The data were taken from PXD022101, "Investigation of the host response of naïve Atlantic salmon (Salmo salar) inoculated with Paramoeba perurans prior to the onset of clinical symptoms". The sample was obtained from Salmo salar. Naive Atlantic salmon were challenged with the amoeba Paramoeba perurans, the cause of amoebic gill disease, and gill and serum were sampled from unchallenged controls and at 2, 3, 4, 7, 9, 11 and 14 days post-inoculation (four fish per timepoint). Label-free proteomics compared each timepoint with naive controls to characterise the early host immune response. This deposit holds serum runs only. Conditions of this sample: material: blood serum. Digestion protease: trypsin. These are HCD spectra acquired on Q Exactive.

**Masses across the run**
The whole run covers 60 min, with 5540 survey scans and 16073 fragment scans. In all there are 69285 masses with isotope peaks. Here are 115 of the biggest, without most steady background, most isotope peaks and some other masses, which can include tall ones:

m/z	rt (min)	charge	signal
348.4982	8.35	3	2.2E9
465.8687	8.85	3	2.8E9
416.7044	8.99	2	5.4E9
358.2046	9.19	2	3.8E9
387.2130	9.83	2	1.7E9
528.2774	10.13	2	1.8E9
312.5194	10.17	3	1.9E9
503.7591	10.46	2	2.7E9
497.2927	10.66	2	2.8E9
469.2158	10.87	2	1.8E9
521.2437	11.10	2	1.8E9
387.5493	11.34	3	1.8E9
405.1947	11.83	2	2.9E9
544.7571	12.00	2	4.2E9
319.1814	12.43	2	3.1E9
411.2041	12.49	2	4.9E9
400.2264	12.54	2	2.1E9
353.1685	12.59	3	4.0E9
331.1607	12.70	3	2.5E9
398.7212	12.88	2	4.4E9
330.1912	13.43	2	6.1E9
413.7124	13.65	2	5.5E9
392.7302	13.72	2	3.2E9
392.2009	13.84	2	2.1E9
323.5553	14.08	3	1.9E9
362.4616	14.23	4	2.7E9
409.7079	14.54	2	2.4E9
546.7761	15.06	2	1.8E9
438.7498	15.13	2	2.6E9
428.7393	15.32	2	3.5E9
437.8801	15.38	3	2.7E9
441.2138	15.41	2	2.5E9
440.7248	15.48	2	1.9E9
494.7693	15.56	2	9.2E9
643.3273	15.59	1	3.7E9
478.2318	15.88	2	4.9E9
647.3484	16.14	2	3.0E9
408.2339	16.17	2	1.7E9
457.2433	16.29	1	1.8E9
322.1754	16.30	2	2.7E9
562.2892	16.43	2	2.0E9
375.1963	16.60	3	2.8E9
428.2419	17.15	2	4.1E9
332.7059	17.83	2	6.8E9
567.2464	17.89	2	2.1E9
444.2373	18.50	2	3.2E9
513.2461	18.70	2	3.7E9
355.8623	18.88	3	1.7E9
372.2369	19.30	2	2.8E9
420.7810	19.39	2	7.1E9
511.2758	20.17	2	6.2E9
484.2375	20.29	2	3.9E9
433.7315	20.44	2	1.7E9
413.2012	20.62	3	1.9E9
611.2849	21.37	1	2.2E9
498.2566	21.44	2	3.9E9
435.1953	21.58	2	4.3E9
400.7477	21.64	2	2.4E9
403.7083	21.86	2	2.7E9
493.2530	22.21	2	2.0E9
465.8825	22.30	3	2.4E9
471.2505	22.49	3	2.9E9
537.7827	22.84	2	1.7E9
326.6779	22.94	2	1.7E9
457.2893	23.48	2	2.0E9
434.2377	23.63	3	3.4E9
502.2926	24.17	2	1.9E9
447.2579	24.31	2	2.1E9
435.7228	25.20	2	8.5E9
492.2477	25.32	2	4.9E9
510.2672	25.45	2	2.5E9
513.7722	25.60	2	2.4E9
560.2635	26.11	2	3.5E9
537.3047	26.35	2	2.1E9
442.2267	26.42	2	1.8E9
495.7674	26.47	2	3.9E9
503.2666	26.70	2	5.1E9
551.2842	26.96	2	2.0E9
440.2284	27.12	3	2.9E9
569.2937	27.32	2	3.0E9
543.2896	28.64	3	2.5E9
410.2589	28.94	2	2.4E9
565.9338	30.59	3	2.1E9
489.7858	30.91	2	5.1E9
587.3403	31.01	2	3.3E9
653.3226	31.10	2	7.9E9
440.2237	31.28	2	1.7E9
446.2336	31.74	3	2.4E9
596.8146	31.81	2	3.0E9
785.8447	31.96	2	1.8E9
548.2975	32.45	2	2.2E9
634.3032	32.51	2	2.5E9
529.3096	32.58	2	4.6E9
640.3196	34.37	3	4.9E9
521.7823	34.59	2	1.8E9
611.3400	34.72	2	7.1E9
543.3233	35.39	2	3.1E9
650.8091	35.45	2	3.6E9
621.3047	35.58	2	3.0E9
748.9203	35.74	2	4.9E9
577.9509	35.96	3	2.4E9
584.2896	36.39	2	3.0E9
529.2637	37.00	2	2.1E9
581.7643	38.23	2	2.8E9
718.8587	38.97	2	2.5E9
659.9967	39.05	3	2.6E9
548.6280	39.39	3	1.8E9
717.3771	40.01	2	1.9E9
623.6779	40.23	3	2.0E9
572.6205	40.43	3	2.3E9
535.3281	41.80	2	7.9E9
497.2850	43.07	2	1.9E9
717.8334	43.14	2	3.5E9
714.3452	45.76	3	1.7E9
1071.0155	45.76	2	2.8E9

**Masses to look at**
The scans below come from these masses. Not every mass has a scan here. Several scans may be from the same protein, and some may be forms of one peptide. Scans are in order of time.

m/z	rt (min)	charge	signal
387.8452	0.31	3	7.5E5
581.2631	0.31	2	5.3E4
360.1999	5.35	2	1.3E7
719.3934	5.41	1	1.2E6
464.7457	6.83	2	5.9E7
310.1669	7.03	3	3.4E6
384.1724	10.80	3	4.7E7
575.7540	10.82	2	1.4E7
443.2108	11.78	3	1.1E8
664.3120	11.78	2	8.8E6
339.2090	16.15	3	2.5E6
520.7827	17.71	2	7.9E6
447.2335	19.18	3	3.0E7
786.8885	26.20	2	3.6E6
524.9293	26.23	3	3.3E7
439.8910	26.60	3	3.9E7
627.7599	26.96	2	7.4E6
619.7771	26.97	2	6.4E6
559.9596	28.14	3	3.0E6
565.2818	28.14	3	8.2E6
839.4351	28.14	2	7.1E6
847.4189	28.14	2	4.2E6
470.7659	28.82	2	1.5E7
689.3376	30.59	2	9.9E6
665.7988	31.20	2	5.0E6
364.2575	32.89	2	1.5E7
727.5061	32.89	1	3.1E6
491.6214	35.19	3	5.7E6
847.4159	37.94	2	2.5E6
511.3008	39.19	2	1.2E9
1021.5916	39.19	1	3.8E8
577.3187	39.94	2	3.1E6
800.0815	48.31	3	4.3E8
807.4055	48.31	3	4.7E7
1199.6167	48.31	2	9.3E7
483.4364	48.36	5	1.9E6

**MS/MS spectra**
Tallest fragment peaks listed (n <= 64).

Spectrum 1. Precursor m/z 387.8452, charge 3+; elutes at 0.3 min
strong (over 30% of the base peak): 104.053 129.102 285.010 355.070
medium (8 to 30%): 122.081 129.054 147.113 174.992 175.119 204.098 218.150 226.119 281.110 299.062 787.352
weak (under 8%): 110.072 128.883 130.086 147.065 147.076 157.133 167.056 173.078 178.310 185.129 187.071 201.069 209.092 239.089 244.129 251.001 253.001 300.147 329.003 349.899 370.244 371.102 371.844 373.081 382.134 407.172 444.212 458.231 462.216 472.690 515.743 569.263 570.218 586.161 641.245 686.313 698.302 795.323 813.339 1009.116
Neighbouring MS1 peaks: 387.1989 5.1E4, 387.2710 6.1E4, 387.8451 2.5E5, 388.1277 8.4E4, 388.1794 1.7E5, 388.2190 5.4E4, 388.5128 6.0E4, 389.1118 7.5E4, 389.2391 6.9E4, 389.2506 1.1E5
Proposed peptides:
* MDKTSHEDAK, very strong
Fragment ions: {"y1 +K": 147.113, "y2 +A": 218.150, "y4 +ED": 462.216, "y5^2 +H": 300.147, "y6 +S": 686.313, "y7 +T": 787.352, "y8^2 +K": 458.231, "y9^2 +D": 515.743, "b8^2": 472.690, "y1-H2O": 129.102, "y1-NH3": 130.086, "y4-H2O": 444.212, "int HED": 382.134, "immonium M": 104.053, "immonium H": 110.072}

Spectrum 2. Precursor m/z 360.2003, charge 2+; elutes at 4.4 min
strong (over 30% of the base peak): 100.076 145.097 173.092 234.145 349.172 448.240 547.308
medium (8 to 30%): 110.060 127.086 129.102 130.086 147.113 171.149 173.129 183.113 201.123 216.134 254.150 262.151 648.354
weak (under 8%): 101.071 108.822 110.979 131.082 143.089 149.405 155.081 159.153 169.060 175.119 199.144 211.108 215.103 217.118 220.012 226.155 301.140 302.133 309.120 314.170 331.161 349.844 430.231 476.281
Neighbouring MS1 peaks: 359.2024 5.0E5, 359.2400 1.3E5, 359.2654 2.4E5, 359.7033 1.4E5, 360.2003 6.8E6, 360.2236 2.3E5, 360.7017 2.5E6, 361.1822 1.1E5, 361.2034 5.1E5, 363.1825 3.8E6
Proposed peptides:
* ATVVDSK, very strong
Fragment ions: {"y1 +K": 147.113, "y2 +S": 234.145, "y3 +D": 349.172, "y4 +V": 448.240, "y5 +V": 547.308, "y6 +T": 648.354, "b2 +AT": 173.092, "y1-H2O": 129.102, "y1-NH3": 130.086, "y2-H2O": 216.134, "y2-NH3": 217.118, "y3-H2O": 331.161, "y4-H2O": 430.231, "b2-H2O": 155.081, "b3-H2O": 254.150, "a2": 145.097, "int VV-CO": 171.149, "int TV-CO": 173.129, "int TV-H2O": 183.113, "int VV": 199.144, "int TV": 201.123, "int VD": 215.103, "int VDS": 302.133, "int VVD": 314.170}

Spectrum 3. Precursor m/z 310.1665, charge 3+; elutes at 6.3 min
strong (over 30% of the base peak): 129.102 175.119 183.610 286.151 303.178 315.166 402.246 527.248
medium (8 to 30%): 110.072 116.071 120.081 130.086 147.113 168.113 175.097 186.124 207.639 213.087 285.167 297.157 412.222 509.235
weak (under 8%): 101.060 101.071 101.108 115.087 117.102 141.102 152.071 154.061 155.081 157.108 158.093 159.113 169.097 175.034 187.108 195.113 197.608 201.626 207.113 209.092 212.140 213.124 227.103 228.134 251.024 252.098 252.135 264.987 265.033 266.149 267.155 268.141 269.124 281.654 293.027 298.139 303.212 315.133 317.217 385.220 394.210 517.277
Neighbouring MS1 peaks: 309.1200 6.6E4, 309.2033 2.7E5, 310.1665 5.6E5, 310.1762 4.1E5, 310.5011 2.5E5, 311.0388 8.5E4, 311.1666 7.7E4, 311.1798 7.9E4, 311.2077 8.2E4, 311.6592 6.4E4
Proposed peptides:
* KGEPDVQR, very strong
Fragment ions: {"y1 +R": 175.119, "y2 +Q": 303.178, "y3 +V": 402.246, "y3^2": 201.626, "y4 +D": 517.277, "b2 +KG": 186.124, "b3 +E": 315.166, "b4 +P": 412.222, "b5 +D": 527.248, "y1-H2O": 157.108, "y1-NH3": 158.093, "y2-H2O": 285.167, "y2-NH3": 286.151, "y3-NH3": 385.220, "b2-H2O": 168.113, "b2-NH3": 169.097, "b3-H2O": 297.157, "b3-NH3": 298.139, "b4-H2O": 394.210, "b4-H2O^2": 197.608, "b5-H2O": 509.235, "a1": 101.108, "int EP-H2O": 209.092, "int PD": 213.087, "int EP": 227.103, "int VQ": 228.134, "immonium Q": 101.071}

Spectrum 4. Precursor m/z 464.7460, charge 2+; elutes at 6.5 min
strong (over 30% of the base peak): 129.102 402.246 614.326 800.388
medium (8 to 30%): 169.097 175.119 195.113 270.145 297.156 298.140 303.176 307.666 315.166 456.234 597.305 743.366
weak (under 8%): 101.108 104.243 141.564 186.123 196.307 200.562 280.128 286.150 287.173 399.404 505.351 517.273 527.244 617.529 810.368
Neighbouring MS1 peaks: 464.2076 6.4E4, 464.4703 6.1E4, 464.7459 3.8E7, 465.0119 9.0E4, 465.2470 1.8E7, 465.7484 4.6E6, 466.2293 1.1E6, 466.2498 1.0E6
Same neutral mass as scan 3, in a different charge state and at about the same time. Shared peaks include that scan's b2, b3, b5, y1, y2, y3 and y4.
Proposed peptides:
* KGEPDVQR, very strong
Fragment ions: {"y1 +R": 175.119, "y2 +Q": 303.176, "y3 +V": 402.246, "y4 +D": 517.273, "y5 +P": 614.326, "y5^2": 307.666, "y6 +E": 743.366, "y7 +G": 800.388, "b2 +KG": 186.123, "b3 +E": 315.166, "b5 +PD": 527.244, "y2-NH3": 286.150, "b2-NH3": 169.097, "b3-H2O": 297.156, "b3-NH3": 298.140, "a1": 101.108, "a3": 287.173, "precursor-NH3^2": 456.234}

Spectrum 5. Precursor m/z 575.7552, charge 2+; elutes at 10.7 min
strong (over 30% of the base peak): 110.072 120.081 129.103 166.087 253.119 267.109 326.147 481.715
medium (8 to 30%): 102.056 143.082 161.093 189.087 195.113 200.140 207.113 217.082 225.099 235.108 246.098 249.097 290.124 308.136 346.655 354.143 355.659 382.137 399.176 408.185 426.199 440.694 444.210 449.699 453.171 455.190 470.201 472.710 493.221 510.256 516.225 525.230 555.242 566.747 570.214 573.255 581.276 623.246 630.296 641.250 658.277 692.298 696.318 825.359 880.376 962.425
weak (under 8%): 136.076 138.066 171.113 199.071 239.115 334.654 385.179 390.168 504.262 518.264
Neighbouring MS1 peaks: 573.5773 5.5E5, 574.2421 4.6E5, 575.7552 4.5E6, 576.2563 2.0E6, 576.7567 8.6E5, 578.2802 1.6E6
Proposed peptides:
* TSHEDAKESF, very strong
Fragment ions: {"y1 +F": 166.087, "y2 +S": 253.119, "y4 +KE": 510.256, "y6 +DA": 696.318, "y7 +E": 825.359, "y8 +H": 962.425, "y8^2": 481.715, "y9^2 +S": 525.230, "b2 +TS": 189.087, "b3 +H": 326.147, "b4 +E": 455.190, "b5 +D": 570.214, "b6 +A": 641.250, "b7^2 +K": 385.179, "b8^2 +E": 449.699, "b9^2 +S": 493.221, "y2-H2O": 235.108, "y8-H2O^2": 472.710, "y9-H2O^2": 516.225, "b3-H2O": 308.136, "b6-H2O": 623.246, "b8-H2O": 880.376, "b8-H2O^2": 440.694, "a2": 161.093, "precursor-H2O^2": 566.747, "int ES-H2O": 199.071, "int AK": 200.140, "int ES": 217.082, "int SH": 225.099, "int HE-CO": 239.115, "int HE-H2O": 249.097, "int HE": 267.109, "int SHE": 354.143, "int HED": 382.137, "int EDAK": 444.210, "int HEDA": 453.171, "immonium E": 102.056, "immonium H": 110.072, "immonium F": 120.081}

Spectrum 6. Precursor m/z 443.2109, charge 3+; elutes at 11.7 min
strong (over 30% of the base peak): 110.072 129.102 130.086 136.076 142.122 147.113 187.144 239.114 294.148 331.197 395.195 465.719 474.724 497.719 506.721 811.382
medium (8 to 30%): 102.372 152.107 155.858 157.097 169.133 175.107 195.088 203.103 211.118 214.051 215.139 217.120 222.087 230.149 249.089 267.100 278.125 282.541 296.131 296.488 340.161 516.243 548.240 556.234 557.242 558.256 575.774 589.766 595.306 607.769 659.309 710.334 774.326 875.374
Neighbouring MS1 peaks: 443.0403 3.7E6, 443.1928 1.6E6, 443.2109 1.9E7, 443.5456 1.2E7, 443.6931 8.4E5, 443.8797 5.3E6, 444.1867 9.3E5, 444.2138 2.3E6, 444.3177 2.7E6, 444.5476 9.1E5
Proposed peptides:
* LTTHTDTYTM(ox)K, very strong
Fragment ions: {"y1 +K": 147.113, "y2 +M(ox)": 294.148, "y3 +T": 395.195, "y4 +Y": 558.256, "y5 +T": 659.309, "y6 +D": 774.326, "y7 +T": 875.374, "y8^2 +H": 506.721, "y9^2 +T": 557.242, "y10^2 +T": 607.769, "b2 +LT": 215.139, "y1-H2O": 129.102, "y1-NH3": 130.086, "y2-CH4SO": 230.149, "y3-CH4SO": 331.197, "y5-CH4SO": 595.306, "y6-CH4SO": 710.334, "y7-CH4SO": 811.382, "y8-CH4SO^2": 474.724, "y8-H2O^2": 497.719, "y9-H2O^2": 548.240, "y10-CH4SO^2": 575.774, "a2": 187.144, "int TT-CO": 175.107, "int TT": 203.103, "int TH-CO": 211.118, "int TH": 239.114, "int TM(ox)": 249.089, "int TTH": 340.161, "immonium H": 110.072, "immonium Y": 136.076}

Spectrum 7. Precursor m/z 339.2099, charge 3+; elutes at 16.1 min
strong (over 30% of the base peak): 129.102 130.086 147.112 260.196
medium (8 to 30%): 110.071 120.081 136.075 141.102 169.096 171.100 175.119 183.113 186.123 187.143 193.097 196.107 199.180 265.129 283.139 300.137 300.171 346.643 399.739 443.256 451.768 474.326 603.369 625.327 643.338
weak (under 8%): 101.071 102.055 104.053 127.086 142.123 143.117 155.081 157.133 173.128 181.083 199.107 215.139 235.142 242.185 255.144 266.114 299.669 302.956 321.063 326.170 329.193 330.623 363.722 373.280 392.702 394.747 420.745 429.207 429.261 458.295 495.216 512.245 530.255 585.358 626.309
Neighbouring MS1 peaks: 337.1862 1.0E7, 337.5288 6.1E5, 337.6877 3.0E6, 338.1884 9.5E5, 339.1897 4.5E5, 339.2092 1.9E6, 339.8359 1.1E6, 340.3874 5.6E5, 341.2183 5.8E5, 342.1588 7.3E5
Proposed peptides:
* LNK(cam)ETLLK, moderate
Fragment ions: {"y1 +K": 147.112, "y2 +L": 260.196, "y3 +L": 373.280, "y3^2": 187.143, "y4 +T": 474.326, "y5 +E": 603.369, "y6^2 +K(cam)": 394.747, "y7^2 +N": 451.768, "b5": 643.338, "y1-H2O": 129.102, "y1-NH3": 130.086, "y2-H2O": 242.185, "y5-H2O": 585.358, "y7-NH3^2": 443.256, "b5-H2O": 625.327, "b5-NH3": 626.309, "int NK(cam)E": 429.207, "int NK(cam)ET": 530.255, "immonium E": 102.055}

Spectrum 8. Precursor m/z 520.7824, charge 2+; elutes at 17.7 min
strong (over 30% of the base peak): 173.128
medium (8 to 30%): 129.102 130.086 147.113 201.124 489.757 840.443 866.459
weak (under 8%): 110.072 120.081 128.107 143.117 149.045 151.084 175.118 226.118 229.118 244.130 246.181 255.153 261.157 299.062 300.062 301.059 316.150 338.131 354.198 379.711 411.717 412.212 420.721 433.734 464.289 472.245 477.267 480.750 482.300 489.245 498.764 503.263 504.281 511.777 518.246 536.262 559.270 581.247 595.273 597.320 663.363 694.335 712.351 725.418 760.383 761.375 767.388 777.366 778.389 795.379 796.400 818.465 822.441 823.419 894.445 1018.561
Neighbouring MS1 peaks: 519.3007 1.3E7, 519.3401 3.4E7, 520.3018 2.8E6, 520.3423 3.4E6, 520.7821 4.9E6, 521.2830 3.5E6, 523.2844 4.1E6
Proposed peptides:
* SIDKDLTVK with a sodium ion in place of a proton (+21.982 Da); the site is not settled, strong
Fragment ions: {"y1 +K": 147.113, "y2 +V": 246.181, "y5 +D(na)LT": 597.320, "y6 +K": 725.418, "y7 +D": 840.443, "y7^2": 420.721, "y8^2 +I": 477.267, "b2 +SI": 201.124, "b3 +D": 316.150, "b5 +KD(na)": 581.247, "b6 +L": 694.335, "b7 +T": 795.379, "b8 +V": 894.445, "y1-H2O": 129.102, "y1-NH3": 130.086, "y7-H2O": 822.441, "y7-NH3": 823.419, "y7-H2O^2": 411.717, "y7-NH3^2": 412.212, "b7-H2O": 777.366, "a2": 173.128, "a7": 767.388, "a8": 866.459, "precursor-H2O^2": 511.777, "int ID": 229.118, "int DK": 244.130}

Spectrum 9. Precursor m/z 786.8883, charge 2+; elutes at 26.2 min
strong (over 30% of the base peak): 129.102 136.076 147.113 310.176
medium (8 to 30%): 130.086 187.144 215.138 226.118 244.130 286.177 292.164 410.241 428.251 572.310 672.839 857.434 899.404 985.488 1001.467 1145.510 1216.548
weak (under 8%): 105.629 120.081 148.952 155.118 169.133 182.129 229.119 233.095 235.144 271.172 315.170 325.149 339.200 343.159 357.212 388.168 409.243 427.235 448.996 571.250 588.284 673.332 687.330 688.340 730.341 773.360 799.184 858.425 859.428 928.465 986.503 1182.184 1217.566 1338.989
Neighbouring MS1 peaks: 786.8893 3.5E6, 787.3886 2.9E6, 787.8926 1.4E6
Proposed peptides:
* IDKAC(cam)GAGLDYVYK, very strong
Fragment ions: {"y1 +K": 147.113, "y2 +Y": 310.176, "y3 +V": 409.243, "y4 +Y": 572.310, "y5 +D": 687.330, "y7 +GL": 857.434, "y8 +A": 928.465, "y9 +G": 985.488, "y10 +C(cam)": 1145.510, "y11 +A": 1216.548, "y12^2 +K": 672.839, "y13^2 +D": 730.341, "b2 +ID": 229.119, "b3 +K": 357.212, "b4 +A": 428.251, "b5 +C(cam)": 588.284, "b8 +GAG": 773.360, "b10 +LD": 1001.467, "y1-H2O": 129.102, "y1-NH3": 130.086, "y2-H2O": 292.164, "b3-H2O": 339.200, "b4-H2O": 410.241, "b5-NH3": 571.250, "int DK": 244.130, "immonium Y": 136.076}

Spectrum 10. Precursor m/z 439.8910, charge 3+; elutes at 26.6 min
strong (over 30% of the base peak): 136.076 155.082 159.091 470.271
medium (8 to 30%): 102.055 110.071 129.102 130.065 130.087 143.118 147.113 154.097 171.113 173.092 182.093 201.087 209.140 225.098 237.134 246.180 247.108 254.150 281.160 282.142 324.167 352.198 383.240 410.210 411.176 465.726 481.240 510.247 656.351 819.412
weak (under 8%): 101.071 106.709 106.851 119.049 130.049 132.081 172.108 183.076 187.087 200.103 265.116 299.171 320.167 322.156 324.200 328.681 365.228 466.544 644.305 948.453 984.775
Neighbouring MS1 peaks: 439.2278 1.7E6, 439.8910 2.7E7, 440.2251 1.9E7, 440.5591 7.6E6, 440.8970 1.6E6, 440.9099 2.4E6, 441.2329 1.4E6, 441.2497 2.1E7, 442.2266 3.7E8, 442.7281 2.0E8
Proposed peptides:
* QAVAEYWSHVK, very strong
Fragment ions: {"y1 +K": 147.113, "y2 +V": 246.180, "y3 +H": 383.240, "y4 +S": 470.271, "y5 +W": 656.351, "y5^2": 328.681, "y6 +Y": 819.412, "y6^2": 410.210, "y7 +E": 948.453, "y8^2 +A": 510.247, "b2 +QA": 200.103, "b3 +V": 299.171, "y1-H2O": 129.102, "y1-NH3": 130.087, "y3-H2O": 365.228, "y5-NH3^2": 320.167, "y7-H2O^2": 465.726, "b2-H2O": 182.093, "b2-NH3": 183.076, "b3-H2O": 281.160, "b3-NH3": 282.142, "b4-H2O": 352.198, "b5-H2O": 481.240, "b6-H2O": 644.305, "a1": 101.071, "a2": 172.108, "int AV-CO": 143.118, "int AV": 171.113, "int AE-CO": 173.092, "int AE": 201.087, "int HV-CO": 209.140, "int SH": 225.098, "int HV": 237.134, "int SHV": 324.167, "int WSH": 411.176, "immonium E": 102.055, "immonium H": 110.071, "immonium Y": 136.076, "immonium W": 159.091}

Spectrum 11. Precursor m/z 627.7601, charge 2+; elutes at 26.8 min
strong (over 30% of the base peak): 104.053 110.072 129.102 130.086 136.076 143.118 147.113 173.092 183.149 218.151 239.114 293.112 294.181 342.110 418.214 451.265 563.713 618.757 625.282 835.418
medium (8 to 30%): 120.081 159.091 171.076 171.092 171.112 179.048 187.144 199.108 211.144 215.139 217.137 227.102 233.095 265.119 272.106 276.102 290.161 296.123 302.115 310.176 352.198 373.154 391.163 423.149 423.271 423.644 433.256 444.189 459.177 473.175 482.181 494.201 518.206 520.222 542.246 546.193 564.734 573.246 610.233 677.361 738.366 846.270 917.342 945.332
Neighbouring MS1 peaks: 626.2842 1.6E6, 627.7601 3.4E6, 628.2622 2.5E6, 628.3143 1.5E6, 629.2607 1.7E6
Proposed peptides: unknown

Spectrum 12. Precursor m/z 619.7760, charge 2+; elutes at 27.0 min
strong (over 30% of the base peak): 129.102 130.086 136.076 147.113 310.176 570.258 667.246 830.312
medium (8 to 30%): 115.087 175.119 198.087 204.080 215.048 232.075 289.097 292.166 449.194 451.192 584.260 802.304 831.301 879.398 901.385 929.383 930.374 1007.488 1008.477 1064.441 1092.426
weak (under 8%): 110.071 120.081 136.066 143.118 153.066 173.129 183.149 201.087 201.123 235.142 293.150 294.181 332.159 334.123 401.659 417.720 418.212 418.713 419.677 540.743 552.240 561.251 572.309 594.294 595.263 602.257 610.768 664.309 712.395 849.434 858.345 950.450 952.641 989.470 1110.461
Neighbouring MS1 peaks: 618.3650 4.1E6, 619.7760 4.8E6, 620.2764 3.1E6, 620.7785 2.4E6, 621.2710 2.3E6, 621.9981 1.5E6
Relative to scan 9, the neutral mass is about 334.22 Da lighter. The peaks in common include scan 9's y1, y2 and y4. Shifted by that mass: that scan's b10 to 667.246 (b7 here).
Proposed peptides:
* AC(cam)GAGLDYVYK + a sodium ion in place of a proton (+21.982 Da) (site open), strong
Fragment ions: {"y1 +K": 147.113, "y2 +Y": 310.176, "y4 +YV": 572.309, "y8": 950.450, "y9 +G": 1007.488, "y10^2 +C(cam)": 584.260, "b2 +AC(cam)": 232.075, "b3 +G": 289.097, "b7": 667.246, "b8 +Y": 830.312, "b9 +V": 929.383, "y1-H2O": 129.102, "y1-NH3": 130.086, "y2-H2O": 292.166, "y2-NH3": 293.150, "y9-H2O": 989.470, "a2": 204.080, "a9": 901.385, "precursor-H2O^2": 610.768, "immonium Y": 136.076}

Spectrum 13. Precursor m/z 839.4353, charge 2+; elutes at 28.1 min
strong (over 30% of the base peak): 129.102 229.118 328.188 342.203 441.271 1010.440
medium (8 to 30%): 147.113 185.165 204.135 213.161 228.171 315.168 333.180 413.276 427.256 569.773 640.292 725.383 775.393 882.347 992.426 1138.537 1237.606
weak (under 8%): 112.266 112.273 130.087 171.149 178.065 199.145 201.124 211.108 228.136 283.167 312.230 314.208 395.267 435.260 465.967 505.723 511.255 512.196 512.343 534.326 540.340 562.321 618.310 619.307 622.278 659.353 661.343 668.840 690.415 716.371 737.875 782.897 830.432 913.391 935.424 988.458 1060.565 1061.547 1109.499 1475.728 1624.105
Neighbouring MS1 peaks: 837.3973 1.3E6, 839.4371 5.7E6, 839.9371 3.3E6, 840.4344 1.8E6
Proposed peptides:
* IDLVVKPGTDEGVEGK and a sodium ion in place of a proton (+21.982 Da), position not fixed by the fragments, strong
Fragment ions: {"y1 +K": 147.113, "y2 +G": 204.135, "y3 +E": 333.180, "y6 +EGV": 618.310, "y9 +GTD(na)": 913.391, "y10 +P": 1010.440, "y10^2": 505.723, "y11 +K": 1138.537, "y11^2": 569.773, "y12 +V": 1237.606, "y12^2": 619.307, "y13^2 +V": 668.840, "y14^2 +L": 725.383, "y15^2 +D": 782.897, "b2 +ID": 229.118, "b3 +L": 342.203, "b4 +V": 441.271, "b5 +V": 540.340, "b10": 1060.565, "b14^2": 737.875, "y1-H2O": 129.102, "y1-NH3": 130.087, "y3-H2O": 315.168, "y10-H2O": 992.426, "y14-H2O^2": 716.371, "b2-H2O": 211.108, "a2": 201.124, "a3": 314.208, "a4": 413.276, "a5": 512.343, "precursor-H2O^2": 830.432, "int VV-CO": 171.149, "int LV-CO": 185.165, "int VV": 199.145, "int LV": 213.161, "int VK": 228.171, "int LVV": 312.230, "int DLV": 328.188, "int DLVV": 427.256}

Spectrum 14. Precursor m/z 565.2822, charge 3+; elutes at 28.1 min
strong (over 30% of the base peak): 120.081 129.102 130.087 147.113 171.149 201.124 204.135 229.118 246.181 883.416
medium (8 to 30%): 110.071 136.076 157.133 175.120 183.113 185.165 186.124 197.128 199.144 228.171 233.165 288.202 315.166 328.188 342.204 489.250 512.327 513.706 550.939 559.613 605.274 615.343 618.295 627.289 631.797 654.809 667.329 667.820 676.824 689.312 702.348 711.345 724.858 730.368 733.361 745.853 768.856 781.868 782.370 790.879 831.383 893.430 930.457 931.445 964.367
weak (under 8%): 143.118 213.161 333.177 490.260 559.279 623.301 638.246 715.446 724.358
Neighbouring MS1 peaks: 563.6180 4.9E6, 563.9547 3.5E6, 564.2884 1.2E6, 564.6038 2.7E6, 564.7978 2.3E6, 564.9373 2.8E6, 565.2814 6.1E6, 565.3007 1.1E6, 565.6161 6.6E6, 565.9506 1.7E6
Against scan 13, the neutral mass is about 15.97 Da heavier. The peaks in common include scan 13's b2, b3, y1, y2 and y3. Moved by the same mass, divided by the ion's charge: scan 13's b14^2 to 745.853, y10^2 to 513.706, y12^2 to 627.289, y13^2 to 676.824, y14^2 to 733.361.
Proposed peptides:
* IDLVVKPGTDEGVEGK and a calcium ion in place of two protons (+37.947 Da), position not fixed by the fragments, strong
Fragment ions: {"y1 +K": 147.113, "y2 +G": 204.135, "y3 +E": 333.177, "y10^2": 513.706, "y12^2 +VK": 627.289, "y13^2 +V": 676.824, "y14^2 +L": 733.361, "y15^2 +D": 790.879, "b2 +ID": 229.118, "b3 +L": 342.204, "b12^2": 631.797, "b14^2 +VE": 745.853, "y1-H2O": 129.102, "y1-NH3": 130.087, "y2-H2O": 186.124, "y3-H2O": 315.166, "y6-H2O": 638.246, "y13-H2O^2": 667.820, "y14-H2O^2": 724.358, "y14-NH3^2": 724.858, "y15-H2O^2": 781.868, "y15-NH3^2": 782.370, "a2": 201.124, "precursor-H2O^3": 559.279, "precursor-NH3^3": 559.613, "int DLV": 328.188}

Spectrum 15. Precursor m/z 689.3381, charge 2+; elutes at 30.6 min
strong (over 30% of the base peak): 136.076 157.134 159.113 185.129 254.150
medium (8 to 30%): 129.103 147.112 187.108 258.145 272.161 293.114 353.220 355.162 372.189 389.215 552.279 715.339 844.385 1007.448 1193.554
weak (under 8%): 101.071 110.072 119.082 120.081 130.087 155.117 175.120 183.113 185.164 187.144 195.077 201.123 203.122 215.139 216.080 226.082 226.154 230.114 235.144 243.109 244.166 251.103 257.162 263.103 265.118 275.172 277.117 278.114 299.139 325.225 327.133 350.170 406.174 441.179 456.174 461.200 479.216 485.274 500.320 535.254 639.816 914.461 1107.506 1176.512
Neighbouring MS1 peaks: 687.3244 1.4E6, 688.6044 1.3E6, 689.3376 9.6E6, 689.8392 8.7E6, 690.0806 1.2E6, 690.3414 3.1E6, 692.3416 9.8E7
Proposed peptides:
* AISVYEYYNQK, very strong
Fragment ions: {"y1 +K": 147.112, "y2 +Q": 275.172, "y3 +N": 389.215, "y4 +Y": 552.279, "y5 +Y": 715.339, "y6 +E": 844.385, "y7 +Y": 1007.448, "y9 +SV": 1193.554, "b2 +AI": 185.129, "b3 +S": 272.161, "y1-H2O": 129.103, "y1-NH3": 130.087, "y2-H2O": 257.162, "y2-NH3": 258.145, "y3-NH3": 372.189, "y4-NH3": 535.254, "y9-NH3": 1176.512, "b3-H2O": 254.150, "b4-H2O": 353.220, "a2": 157.134, "a3": 244.166, "int SV-CO": 159.113, "int IS-H2O": 183.113, "int SV": 187.108, "int IS": 201.123, "int NQ": 243.109, "int YE-CO": 265.118, "int YN": 278.114, "int YE": 293.114, "int YY-CO": 299.139, "int YY": 327.133, "int SVY": 350.170, "int YNQ": 406.174, "int YYN": 441.179, "int YEY": 456.174, "int SVYE": 479.216, "immonium Q": 101.071, "immonium Y": 136.076}

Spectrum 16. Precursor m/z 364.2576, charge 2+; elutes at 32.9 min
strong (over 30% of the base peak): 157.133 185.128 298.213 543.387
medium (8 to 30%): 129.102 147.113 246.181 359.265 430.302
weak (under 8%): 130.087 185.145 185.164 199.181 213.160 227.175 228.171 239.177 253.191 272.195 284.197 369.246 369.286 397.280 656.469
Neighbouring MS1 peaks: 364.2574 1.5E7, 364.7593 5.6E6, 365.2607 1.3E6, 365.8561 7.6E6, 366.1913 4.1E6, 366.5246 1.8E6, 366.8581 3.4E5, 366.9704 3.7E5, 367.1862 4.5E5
Proposed peptides:
* ALLALVK, very strong
Fragment ions: {"y1 +K": 147.113, "y2 +V": 246.181, "y3 +L": 359.265, "y4 +A": 430.302, "y5 +L": 543.387, "y5^2": 272.195, "y6 +L": 656.469, "b2 +AL": 185.128, "b3 +L": 298.213, "b4 +A": 369.246, "y1-H2O": 129.102, "y1-NH3": 130.087, "y2-H2O": 228.171, "a2": 157.133, "int LV-CO": 185.164, "int LL-CO": 199.181, "int LV": 213.160, "int LL": 227.175, "int ALV": 284.197, "int LALV": 397.280}

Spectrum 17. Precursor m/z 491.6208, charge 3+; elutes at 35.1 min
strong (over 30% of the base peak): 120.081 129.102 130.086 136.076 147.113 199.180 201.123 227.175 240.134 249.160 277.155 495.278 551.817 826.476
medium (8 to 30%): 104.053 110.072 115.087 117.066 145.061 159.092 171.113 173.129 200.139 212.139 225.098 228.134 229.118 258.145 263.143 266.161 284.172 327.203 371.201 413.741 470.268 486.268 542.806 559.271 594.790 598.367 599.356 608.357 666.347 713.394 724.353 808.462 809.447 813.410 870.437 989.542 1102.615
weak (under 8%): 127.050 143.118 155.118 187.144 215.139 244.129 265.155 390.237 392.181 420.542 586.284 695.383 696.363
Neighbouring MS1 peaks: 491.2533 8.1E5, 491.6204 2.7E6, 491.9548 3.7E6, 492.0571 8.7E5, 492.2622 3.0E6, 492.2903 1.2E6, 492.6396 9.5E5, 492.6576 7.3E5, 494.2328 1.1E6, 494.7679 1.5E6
Proposed peptides:
* GSLILYLDKVSHK, very strong
Fragment ions: {"y1 +K": 147.113, "y2 +H": 284.172, "y3 +S": 371.201, "y4 +V": 470.268, "y5 +K": 598.367, "y6 +D": 713.394, "y7 +L": 826.476, "y7^2": 413.741, "y8 +Y": 989.542, "y8^2": 495.278, "y9 +L": 1102.615, "y9^2": 551.817, "y10^2 +I": 608.357, "b2 +GS": 145.061, "b3 +L": 258.145, "y1-H2O": 129.102, "y1-NH3": 130.086, "y2-H2O": 266.161, "y6-H2O": 695.383, "y6-NH3": 696.363, "y7-H2O": 808.462, "y7-NH3": 809.447, "y8-H2O^2": 486.268, "y9-H2O^2": 542.806, "y10-H2O^2": 599.356, "b2-H2O": 127.050, "b3-H2O": 240.134, "a2": 117.066, "int SL-CO": 173.129, "int LI-CO": 199.180, "int SL": 201.123, "int SH": 225.098, "int LI": 227.175, "int LD": 229.118, "int DK": 244.129, "int LY-CO": 249.160, "int LY": 277.155, "int ILY": 390.237, "int YLD": 392.181, "immonium H": 110.072, "immonium Y": 136.076}

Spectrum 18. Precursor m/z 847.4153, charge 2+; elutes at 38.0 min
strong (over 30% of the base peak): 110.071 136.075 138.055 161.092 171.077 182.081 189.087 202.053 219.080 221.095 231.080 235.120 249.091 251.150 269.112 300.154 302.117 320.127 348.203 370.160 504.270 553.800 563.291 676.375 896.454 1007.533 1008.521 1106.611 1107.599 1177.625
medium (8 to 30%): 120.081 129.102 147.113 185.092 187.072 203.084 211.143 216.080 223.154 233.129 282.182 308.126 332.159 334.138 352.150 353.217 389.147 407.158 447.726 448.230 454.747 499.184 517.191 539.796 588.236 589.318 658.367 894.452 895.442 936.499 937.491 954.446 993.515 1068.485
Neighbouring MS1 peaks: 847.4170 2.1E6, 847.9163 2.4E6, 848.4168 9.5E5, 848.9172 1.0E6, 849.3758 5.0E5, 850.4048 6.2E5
Proposed peptides:
* LPHLTNPYAVAM(ox)TSY, very strong
Fragment ions: {"y1 +Y": 182.081, "y2 +S": 269.112, "y3 +T": 370.160, "y4 +M(ox)": 517.191, "y5 +A": 588.236, "b2 +LP": 211.143, "b3 +H": 348.203, "b6 +LTN": 676.375, "b8 +PY": 936.499, "b9 +A": 1007.533, "b9^2": 504.270, "b10 +V": 1106.611, "b10^2": 553.800, "b11 +A": 1177.625, "b11^2": 589.318, "y3-H2O": 352.150, "y4-H2O": 499.184, "b6-H2O": 658.367, "int AM(ox)T-H2O": 302.117, "int AM(ox)T": 320.127, "int PYA": 332.159, "int AM(ox)TS": 407.158, "int PHLTN": 563.291, "immonium H": 110.071, "immonium Y": 136.075}

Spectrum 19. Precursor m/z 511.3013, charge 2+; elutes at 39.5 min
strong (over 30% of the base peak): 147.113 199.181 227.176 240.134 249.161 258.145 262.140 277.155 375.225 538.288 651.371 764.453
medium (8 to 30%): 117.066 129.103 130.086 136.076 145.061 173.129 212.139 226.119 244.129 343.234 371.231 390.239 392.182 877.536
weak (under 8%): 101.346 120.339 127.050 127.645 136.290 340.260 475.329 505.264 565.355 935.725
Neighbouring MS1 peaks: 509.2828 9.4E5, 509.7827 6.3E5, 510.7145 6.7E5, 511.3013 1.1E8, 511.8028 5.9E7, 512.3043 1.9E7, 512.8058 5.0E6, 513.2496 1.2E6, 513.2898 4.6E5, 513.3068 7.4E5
Relative to scan 17, this peptide measures about 451.25 Da lighter. Recurring here: scan 17's b2, b3 and y1. Moved by the same mass: scan 17's y6 to 262.140 (y2 here), y7 to 375.225 (y3 here), y8 to 538.288 (y4 here), y9 to 651.371 (y5 here).
Proposed peptides:
* GSLILYLDK, very strong
Fragment ions: {"y1 +K": 147.113, "y2 +D": 262.140, "y3 +L": 375.225, "y4 +Y": 538.288, "y5 +L": 651.371, "y6 +I": 764.453, "y7 +L": 877.536, "b2 +GS": 145.061, "b3 +L": 258.145, "b4 +I": 371.231, "y1-H2O": 129.103, "y1-NH3": 130.086, "y2-H2O": 244.129, "b2-H2O": 127.050, "b3-H2O": 240.134, "a2": 117.066, "a4": 343.234, "int LI-CO": 199.181, "int LI": 227.176, "int LY-CO": 249.161, "int LY": 277.155, "int LIL": 340.260, "int ILY": 390.239, "int YLD": 392.182, "int LYLD": 505.264, "immonium Y": 136.076}

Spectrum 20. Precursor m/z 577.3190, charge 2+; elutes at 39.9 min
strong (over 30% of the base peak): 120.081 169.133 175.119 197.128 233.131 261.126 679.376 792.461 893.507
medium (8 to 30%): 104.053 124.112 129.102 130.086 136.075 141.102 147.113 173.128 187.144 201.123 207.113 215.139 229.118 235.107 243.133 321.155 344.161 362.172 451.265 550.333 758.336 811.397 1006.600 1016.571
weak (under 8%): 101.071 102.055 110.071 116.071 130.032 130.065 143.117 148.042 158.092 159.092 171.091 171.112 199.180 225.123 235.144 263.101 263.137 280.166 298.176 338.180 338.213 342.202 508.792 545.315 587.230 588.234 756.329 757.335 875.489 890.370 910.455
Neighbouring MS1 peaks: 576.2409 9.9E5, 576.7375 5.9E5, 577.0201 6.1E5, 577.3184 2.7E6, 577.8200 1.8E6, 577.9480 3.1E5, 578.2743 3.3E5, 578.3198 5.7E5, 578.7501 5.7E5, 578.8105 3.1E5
Proposed peptides:
* M(ox)LTIEVLYR, very strong
Fragment ions: {"y1 +R": 175.119, "y2 +Y": 338.180, "y3 +L": 451.265, "y4 +V": 550.333, "y5 +E": 679.376, "y6 +I": 792.461, "y7 +T": 893.507, "y8 +L": 1006.600, "b2 +M(ox)L": 261.126, "b3 +T": 362.172, "y1-NH3": 158.092, "y2-NH3": 321.155, "y7-H2O": 875.489, "b2-CH4SO": 197.128, "b3-CH4SO": 298.176, "b3-H2O": 344.161, "a2": 233.131, "precursor-CH4SO^2": 545.315, "int LT-CO": 187.144, "int EV-CO": 201.123, "int LT": 215.139, "int IE-H2O": 225.123, "int EV": 229.118, "int IE": 243.133, "int IEV": 342.202, "immonium E": 102.055, "immonium M": 104.053, "immonium Y": 136.075}

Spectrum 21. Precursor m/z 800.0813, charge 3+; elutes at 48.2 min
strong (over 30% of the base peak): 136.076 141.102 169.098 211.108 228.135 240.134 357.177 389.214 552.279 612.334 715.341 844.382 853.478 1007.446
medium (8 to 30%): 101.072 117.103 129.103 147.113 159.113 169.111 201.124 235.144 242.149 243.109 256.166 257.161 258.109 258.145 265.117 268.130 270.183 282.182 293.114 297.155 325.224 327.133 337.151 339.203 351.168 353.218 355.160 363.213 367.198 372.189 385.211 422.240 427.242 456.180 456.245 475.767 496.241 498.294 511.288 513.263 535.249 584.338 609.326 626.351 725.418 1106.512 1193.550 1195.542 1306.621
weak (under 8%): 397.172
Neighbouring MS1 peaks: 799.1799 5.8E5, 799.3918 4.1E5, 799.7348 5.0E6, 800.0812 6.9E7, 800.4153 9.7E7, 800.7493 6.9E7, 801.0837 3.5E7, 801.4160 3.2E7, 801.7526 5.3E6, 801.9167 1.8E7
Relative to scan 15, the neutral mass is about 1020.56 Da heavier. The peaks in common include that scan's y1, y3, y4, y5, y6, y7 and y9.
Proposed peptides:
* VQEVGVLQPAAISVYEYYNQK, very strong
Fragment ions: {"y1 +K": 147.113, "y3 +NQ": 389.214, "y4 +Y": 552.279, "y5 +Y": 715.341, "y6 +E": 844.382, "y7 +Y": 1007.446, "y8 +V": 1106.512, "y9 +S": 1193.550, "y10 +I": 1306.621, "b2 +VQ": 228.135, "b3 +E": 357.177, "b4 +V": 456.245, "b5 +G": 513.263, "b6 +V": 612.334, "b7 +L": 725.418, "b8 +Q": 853.478, "y1-H2O": 129.103, "y2-H2O": 257.161, "y2-NH3": 258.145, "y3-NH3": 372.189, "y4-NH3": 535.249, "y4-NH3^2": 268.130, "b2-NH3": 211.108, "b5-NH3": 496.241, "a6": 584.338, "int PA-CO": 141.102, "int PA": 169.098, "int IS": 201.124, "int PAA": 240.134, "int LQ": 242.149, "int NQ": 243.109, "int VGV": 256.166, "int QE": 258.109, "int YE-CO": 265.117, "int GVL": 270.183, "int YE": 293.114, "int QPA": 297.155, "int YY": 327.133, "int LQP": 339.203, "int PAAI": 353.218, "int EVGV": 385.211, "immonium Q": 101.072, "immonium Y": 136.076}

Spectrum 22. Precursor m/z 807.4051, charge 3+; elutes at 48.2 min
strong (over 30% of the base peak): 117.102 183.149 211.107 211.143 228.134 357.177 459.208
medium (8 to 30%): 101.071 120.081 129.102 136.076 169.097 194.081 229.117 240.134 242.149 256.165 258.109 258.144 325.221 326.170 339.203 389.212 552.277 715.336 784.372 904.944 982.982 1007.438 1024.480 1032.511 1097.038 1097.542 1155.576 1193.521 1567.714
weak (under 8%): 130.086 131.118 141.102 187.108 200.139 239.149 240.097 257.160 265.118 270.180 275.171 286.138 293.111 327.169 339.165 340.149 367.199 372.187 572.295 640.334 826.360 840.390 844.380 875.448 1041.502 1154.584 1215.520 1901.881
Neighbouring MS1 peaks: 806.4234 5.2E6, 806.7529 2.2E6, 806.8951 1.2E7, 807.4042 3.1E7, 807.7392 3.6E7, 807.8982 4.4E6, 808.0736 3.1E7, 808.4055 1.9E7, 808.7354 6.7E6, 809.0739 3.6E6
Proposed peptides: not identified

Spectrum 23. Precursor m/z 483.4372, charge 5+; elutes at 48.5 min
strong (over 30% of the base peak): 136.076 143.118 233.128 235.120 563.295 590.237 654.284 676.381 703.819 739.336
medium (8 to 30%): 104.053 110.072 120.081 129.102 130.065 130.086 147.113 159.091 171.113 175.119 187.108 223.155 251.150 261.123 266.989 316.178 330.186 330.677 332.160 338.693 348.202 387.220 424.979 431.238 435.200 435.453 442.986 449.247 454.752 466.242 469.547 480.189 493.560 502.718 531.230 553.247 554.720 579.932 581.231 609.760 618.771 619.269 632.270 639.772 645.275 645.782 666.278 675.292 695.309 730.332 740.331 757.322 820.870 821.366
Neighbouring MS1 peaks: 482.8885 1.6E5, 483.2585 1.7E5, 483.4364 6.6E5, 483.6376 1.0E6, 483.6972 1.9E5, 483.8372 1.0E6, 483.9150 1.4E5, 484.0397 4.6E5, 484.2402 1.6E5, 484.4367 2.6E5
Proposed peptides:
* LPHLTNPYAVAMTSYALANAEK and a potassium ion in place of a proton (+37.956 Da), position not fixed by the fragments, weak
Fragment ions: {"y1 +K": 147.113, "y9^2": 502.718, "y10^2 +T": 553.247, "y11^2 +M": 618.771, "y12^2 +A": 654.284, "y13^2 +V": 703.819, "y14^2 +A": 739.336, "y15^2 +Y": 820.870, "b3 +LPH": 348.202, "b6 +LTN": 676.381, "b6^2": 338.693, "b7^2 +P": 387.220, "y1-H2O": 129.102, "y1-NH3": 130.086, "y6-NH3": 666.278, "y11-H2O^2": 609.760, "y12-H2O^2": 645.275, "y12-NH3^2": 645.782, "y13-NH3^2": 695.309, "y14-H2O^2": 730.332, "b3-H2O": 330.186, "int AV-CO": 143.118, "int AV": 171.113, "int HL-CO": 223.155, "int PY-CO": 233.128, "int PH": 235.120, "int HL": 251.150, "int PY": 261.123, "int PYA": 332.160, "int PHLT": 449.247, "int HLTN": 466.242, "int PHLTN": 563.295, "immonium M": 104.053, "immonium H": 110.072, "immonium Y": 136.076, "y11^2+i": 619.269, "y15^2+i": 821.366}

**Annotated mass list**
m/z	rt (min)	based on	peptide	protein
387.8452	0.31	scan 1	MDKTSHEDAK	Complement C3 (A0A1S3QRL5)
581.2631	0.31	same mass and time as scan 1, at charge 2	MDKTSHEDAK	Complement C3 (A0A1S3QRL5)
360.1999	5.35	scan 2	ATVVDSK	Complement C3 (A0A1S3QRL5)
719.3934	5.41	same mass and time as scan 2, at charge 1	ATVVDSK	Complement C3 (A0A1S3QRL5)
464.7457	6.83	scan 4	KGEPDVQR	Complement C3 (A0A1S3QRL5)
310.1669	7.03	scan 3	KGEPDVQR	Complement C3 (A0A1S3QRL5)
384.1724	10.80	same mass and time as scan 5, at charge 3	TSHEDAKESF	Complement C3 (A0A1S3QRL5)
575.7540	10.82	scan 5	TSHEDAKESF	Complement C3 (A0A1S3QRL5)
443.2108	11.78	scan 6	LTTHTDTYTM(ox)K	Complement C3 (A0A1S3QRL5)
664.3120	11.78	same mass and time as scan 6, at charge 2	LTTHTDTYTM(ox)K	Complement C3 (A0A1S3QRL5)
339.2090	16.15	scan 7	LNK(cam)ETLLK (uncertain)	Complement C3 (A0A1S3QRL5), if the peptide is right
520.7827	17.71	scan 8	SIDKDLTVK, carrying a sodium ion in place of a proton (+21.982 Da) at an undetermined site	Complement C3 (A0A1S3QRL5)
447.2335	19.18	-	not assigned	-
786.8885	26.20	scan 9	IDKAC(cam)GAGLDYVYK	Complement C3 (A0A1S3QRL5)
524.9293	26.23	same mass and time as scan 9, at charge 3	IDKAC(cam)GAGLDYVYK	Complement C3 (A0A1S3QRL5)
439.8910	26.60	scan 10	QAVAEYWSHVK	Complement C3 (A0A1S3QRL5)
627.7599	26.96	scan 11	not assigned	-
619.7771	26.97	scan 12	AC(cam)GAGLDYVYK + a sodium ion in place of a proton (+21.982 Da) (site open)	Complement C3 (A0A1S3QRL5)
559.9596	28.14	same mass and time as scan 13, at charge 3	IDLVVKPGTDEGVEGK with a sodium ion in place of a proton (+21.982 Da); the site is not settled	Complement C3 (A0A1S3QRL5)
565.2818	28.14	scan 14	IDLVVKPGTDEGVEGK and a calcium ion in place of two protons (+37.947 Da), position not fixed by the fragments	Complement C3 (A0A1S3QRL5)
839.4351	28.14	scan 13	IDLVVKPGTDEGVEGK with a sodium ion in place of a proton (+21.982 Da); the site is not settled	Complement C3 (A0A1S3QRL5)
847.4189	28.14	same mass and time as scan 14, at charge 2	IDLVVKPGTDEGVEGK with a calcium ion in place of two protons (+37.947 Da) (unlocalised)	Complement C3 (A0A1S3QRL5)
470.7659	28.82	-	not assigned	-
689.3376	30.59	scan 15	AISVYEYYNQK	Complement C3 (A0A1S3QRL5)
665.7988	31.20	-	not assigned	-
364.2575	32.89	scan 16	ALLALVK	Complement C3 (A0A1S3QRL5)
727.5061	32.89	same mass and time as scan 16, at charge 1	ALLALVK	Complement C3 (A0A1S3QRL5)
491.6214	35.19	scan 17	GSLILYLDKVSHK	Complement C3 (A0A1S3QRL5)
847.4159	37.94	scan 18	LPHLTNPYAVAM(ox)TSY	Complement C3 (A0A1S3QRL5)
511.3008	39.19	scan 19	GSLILYLDK	Complement C3 (A0A1S3QRL5)
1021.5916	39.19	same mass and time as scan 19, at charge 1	GSLILYLDK	Complement C3 (A0A1S3QRL5)
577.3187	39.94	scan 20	M(ox)LTIEVLYR	Complement C3 (A0A1S3QRL5)
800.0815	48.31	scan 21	VQEVGVLQPAAISVYEYYNQK	Complement C3 (A0A1S3QRL5)
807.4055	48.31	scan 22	not assigned	-
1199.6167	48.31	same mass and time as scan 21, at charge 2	VQEVGVLQPAAISVYEYYNQK	Complement C3 (A0A1S3QRL5)
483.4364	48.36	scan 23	LPHLTNPYAVAMTSYALANAEK plus a potassium ion in place of a proton (+37.956 Da), site not determined (only a guess)	Complement C3 (A0A1S3QRL5), if the peptide is right

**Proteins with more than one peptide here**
- Scans 1, 2, 3, 4, 5, 6, 8, 9, 10, 12, 13, 14, 15, 16, 17, 18, 19, 20 and 21: 17 peptides of Complement C3 (LOC106595495, A0A1S3QRL5). These scans cover residues 1181-1195, 1235-1241, 1276-1286, 1325-1333, 1371-1392, 1442-1454, 1466-1486 and 1522-1577 of its 1664 residues. Scans 7 and 23 may belong here too.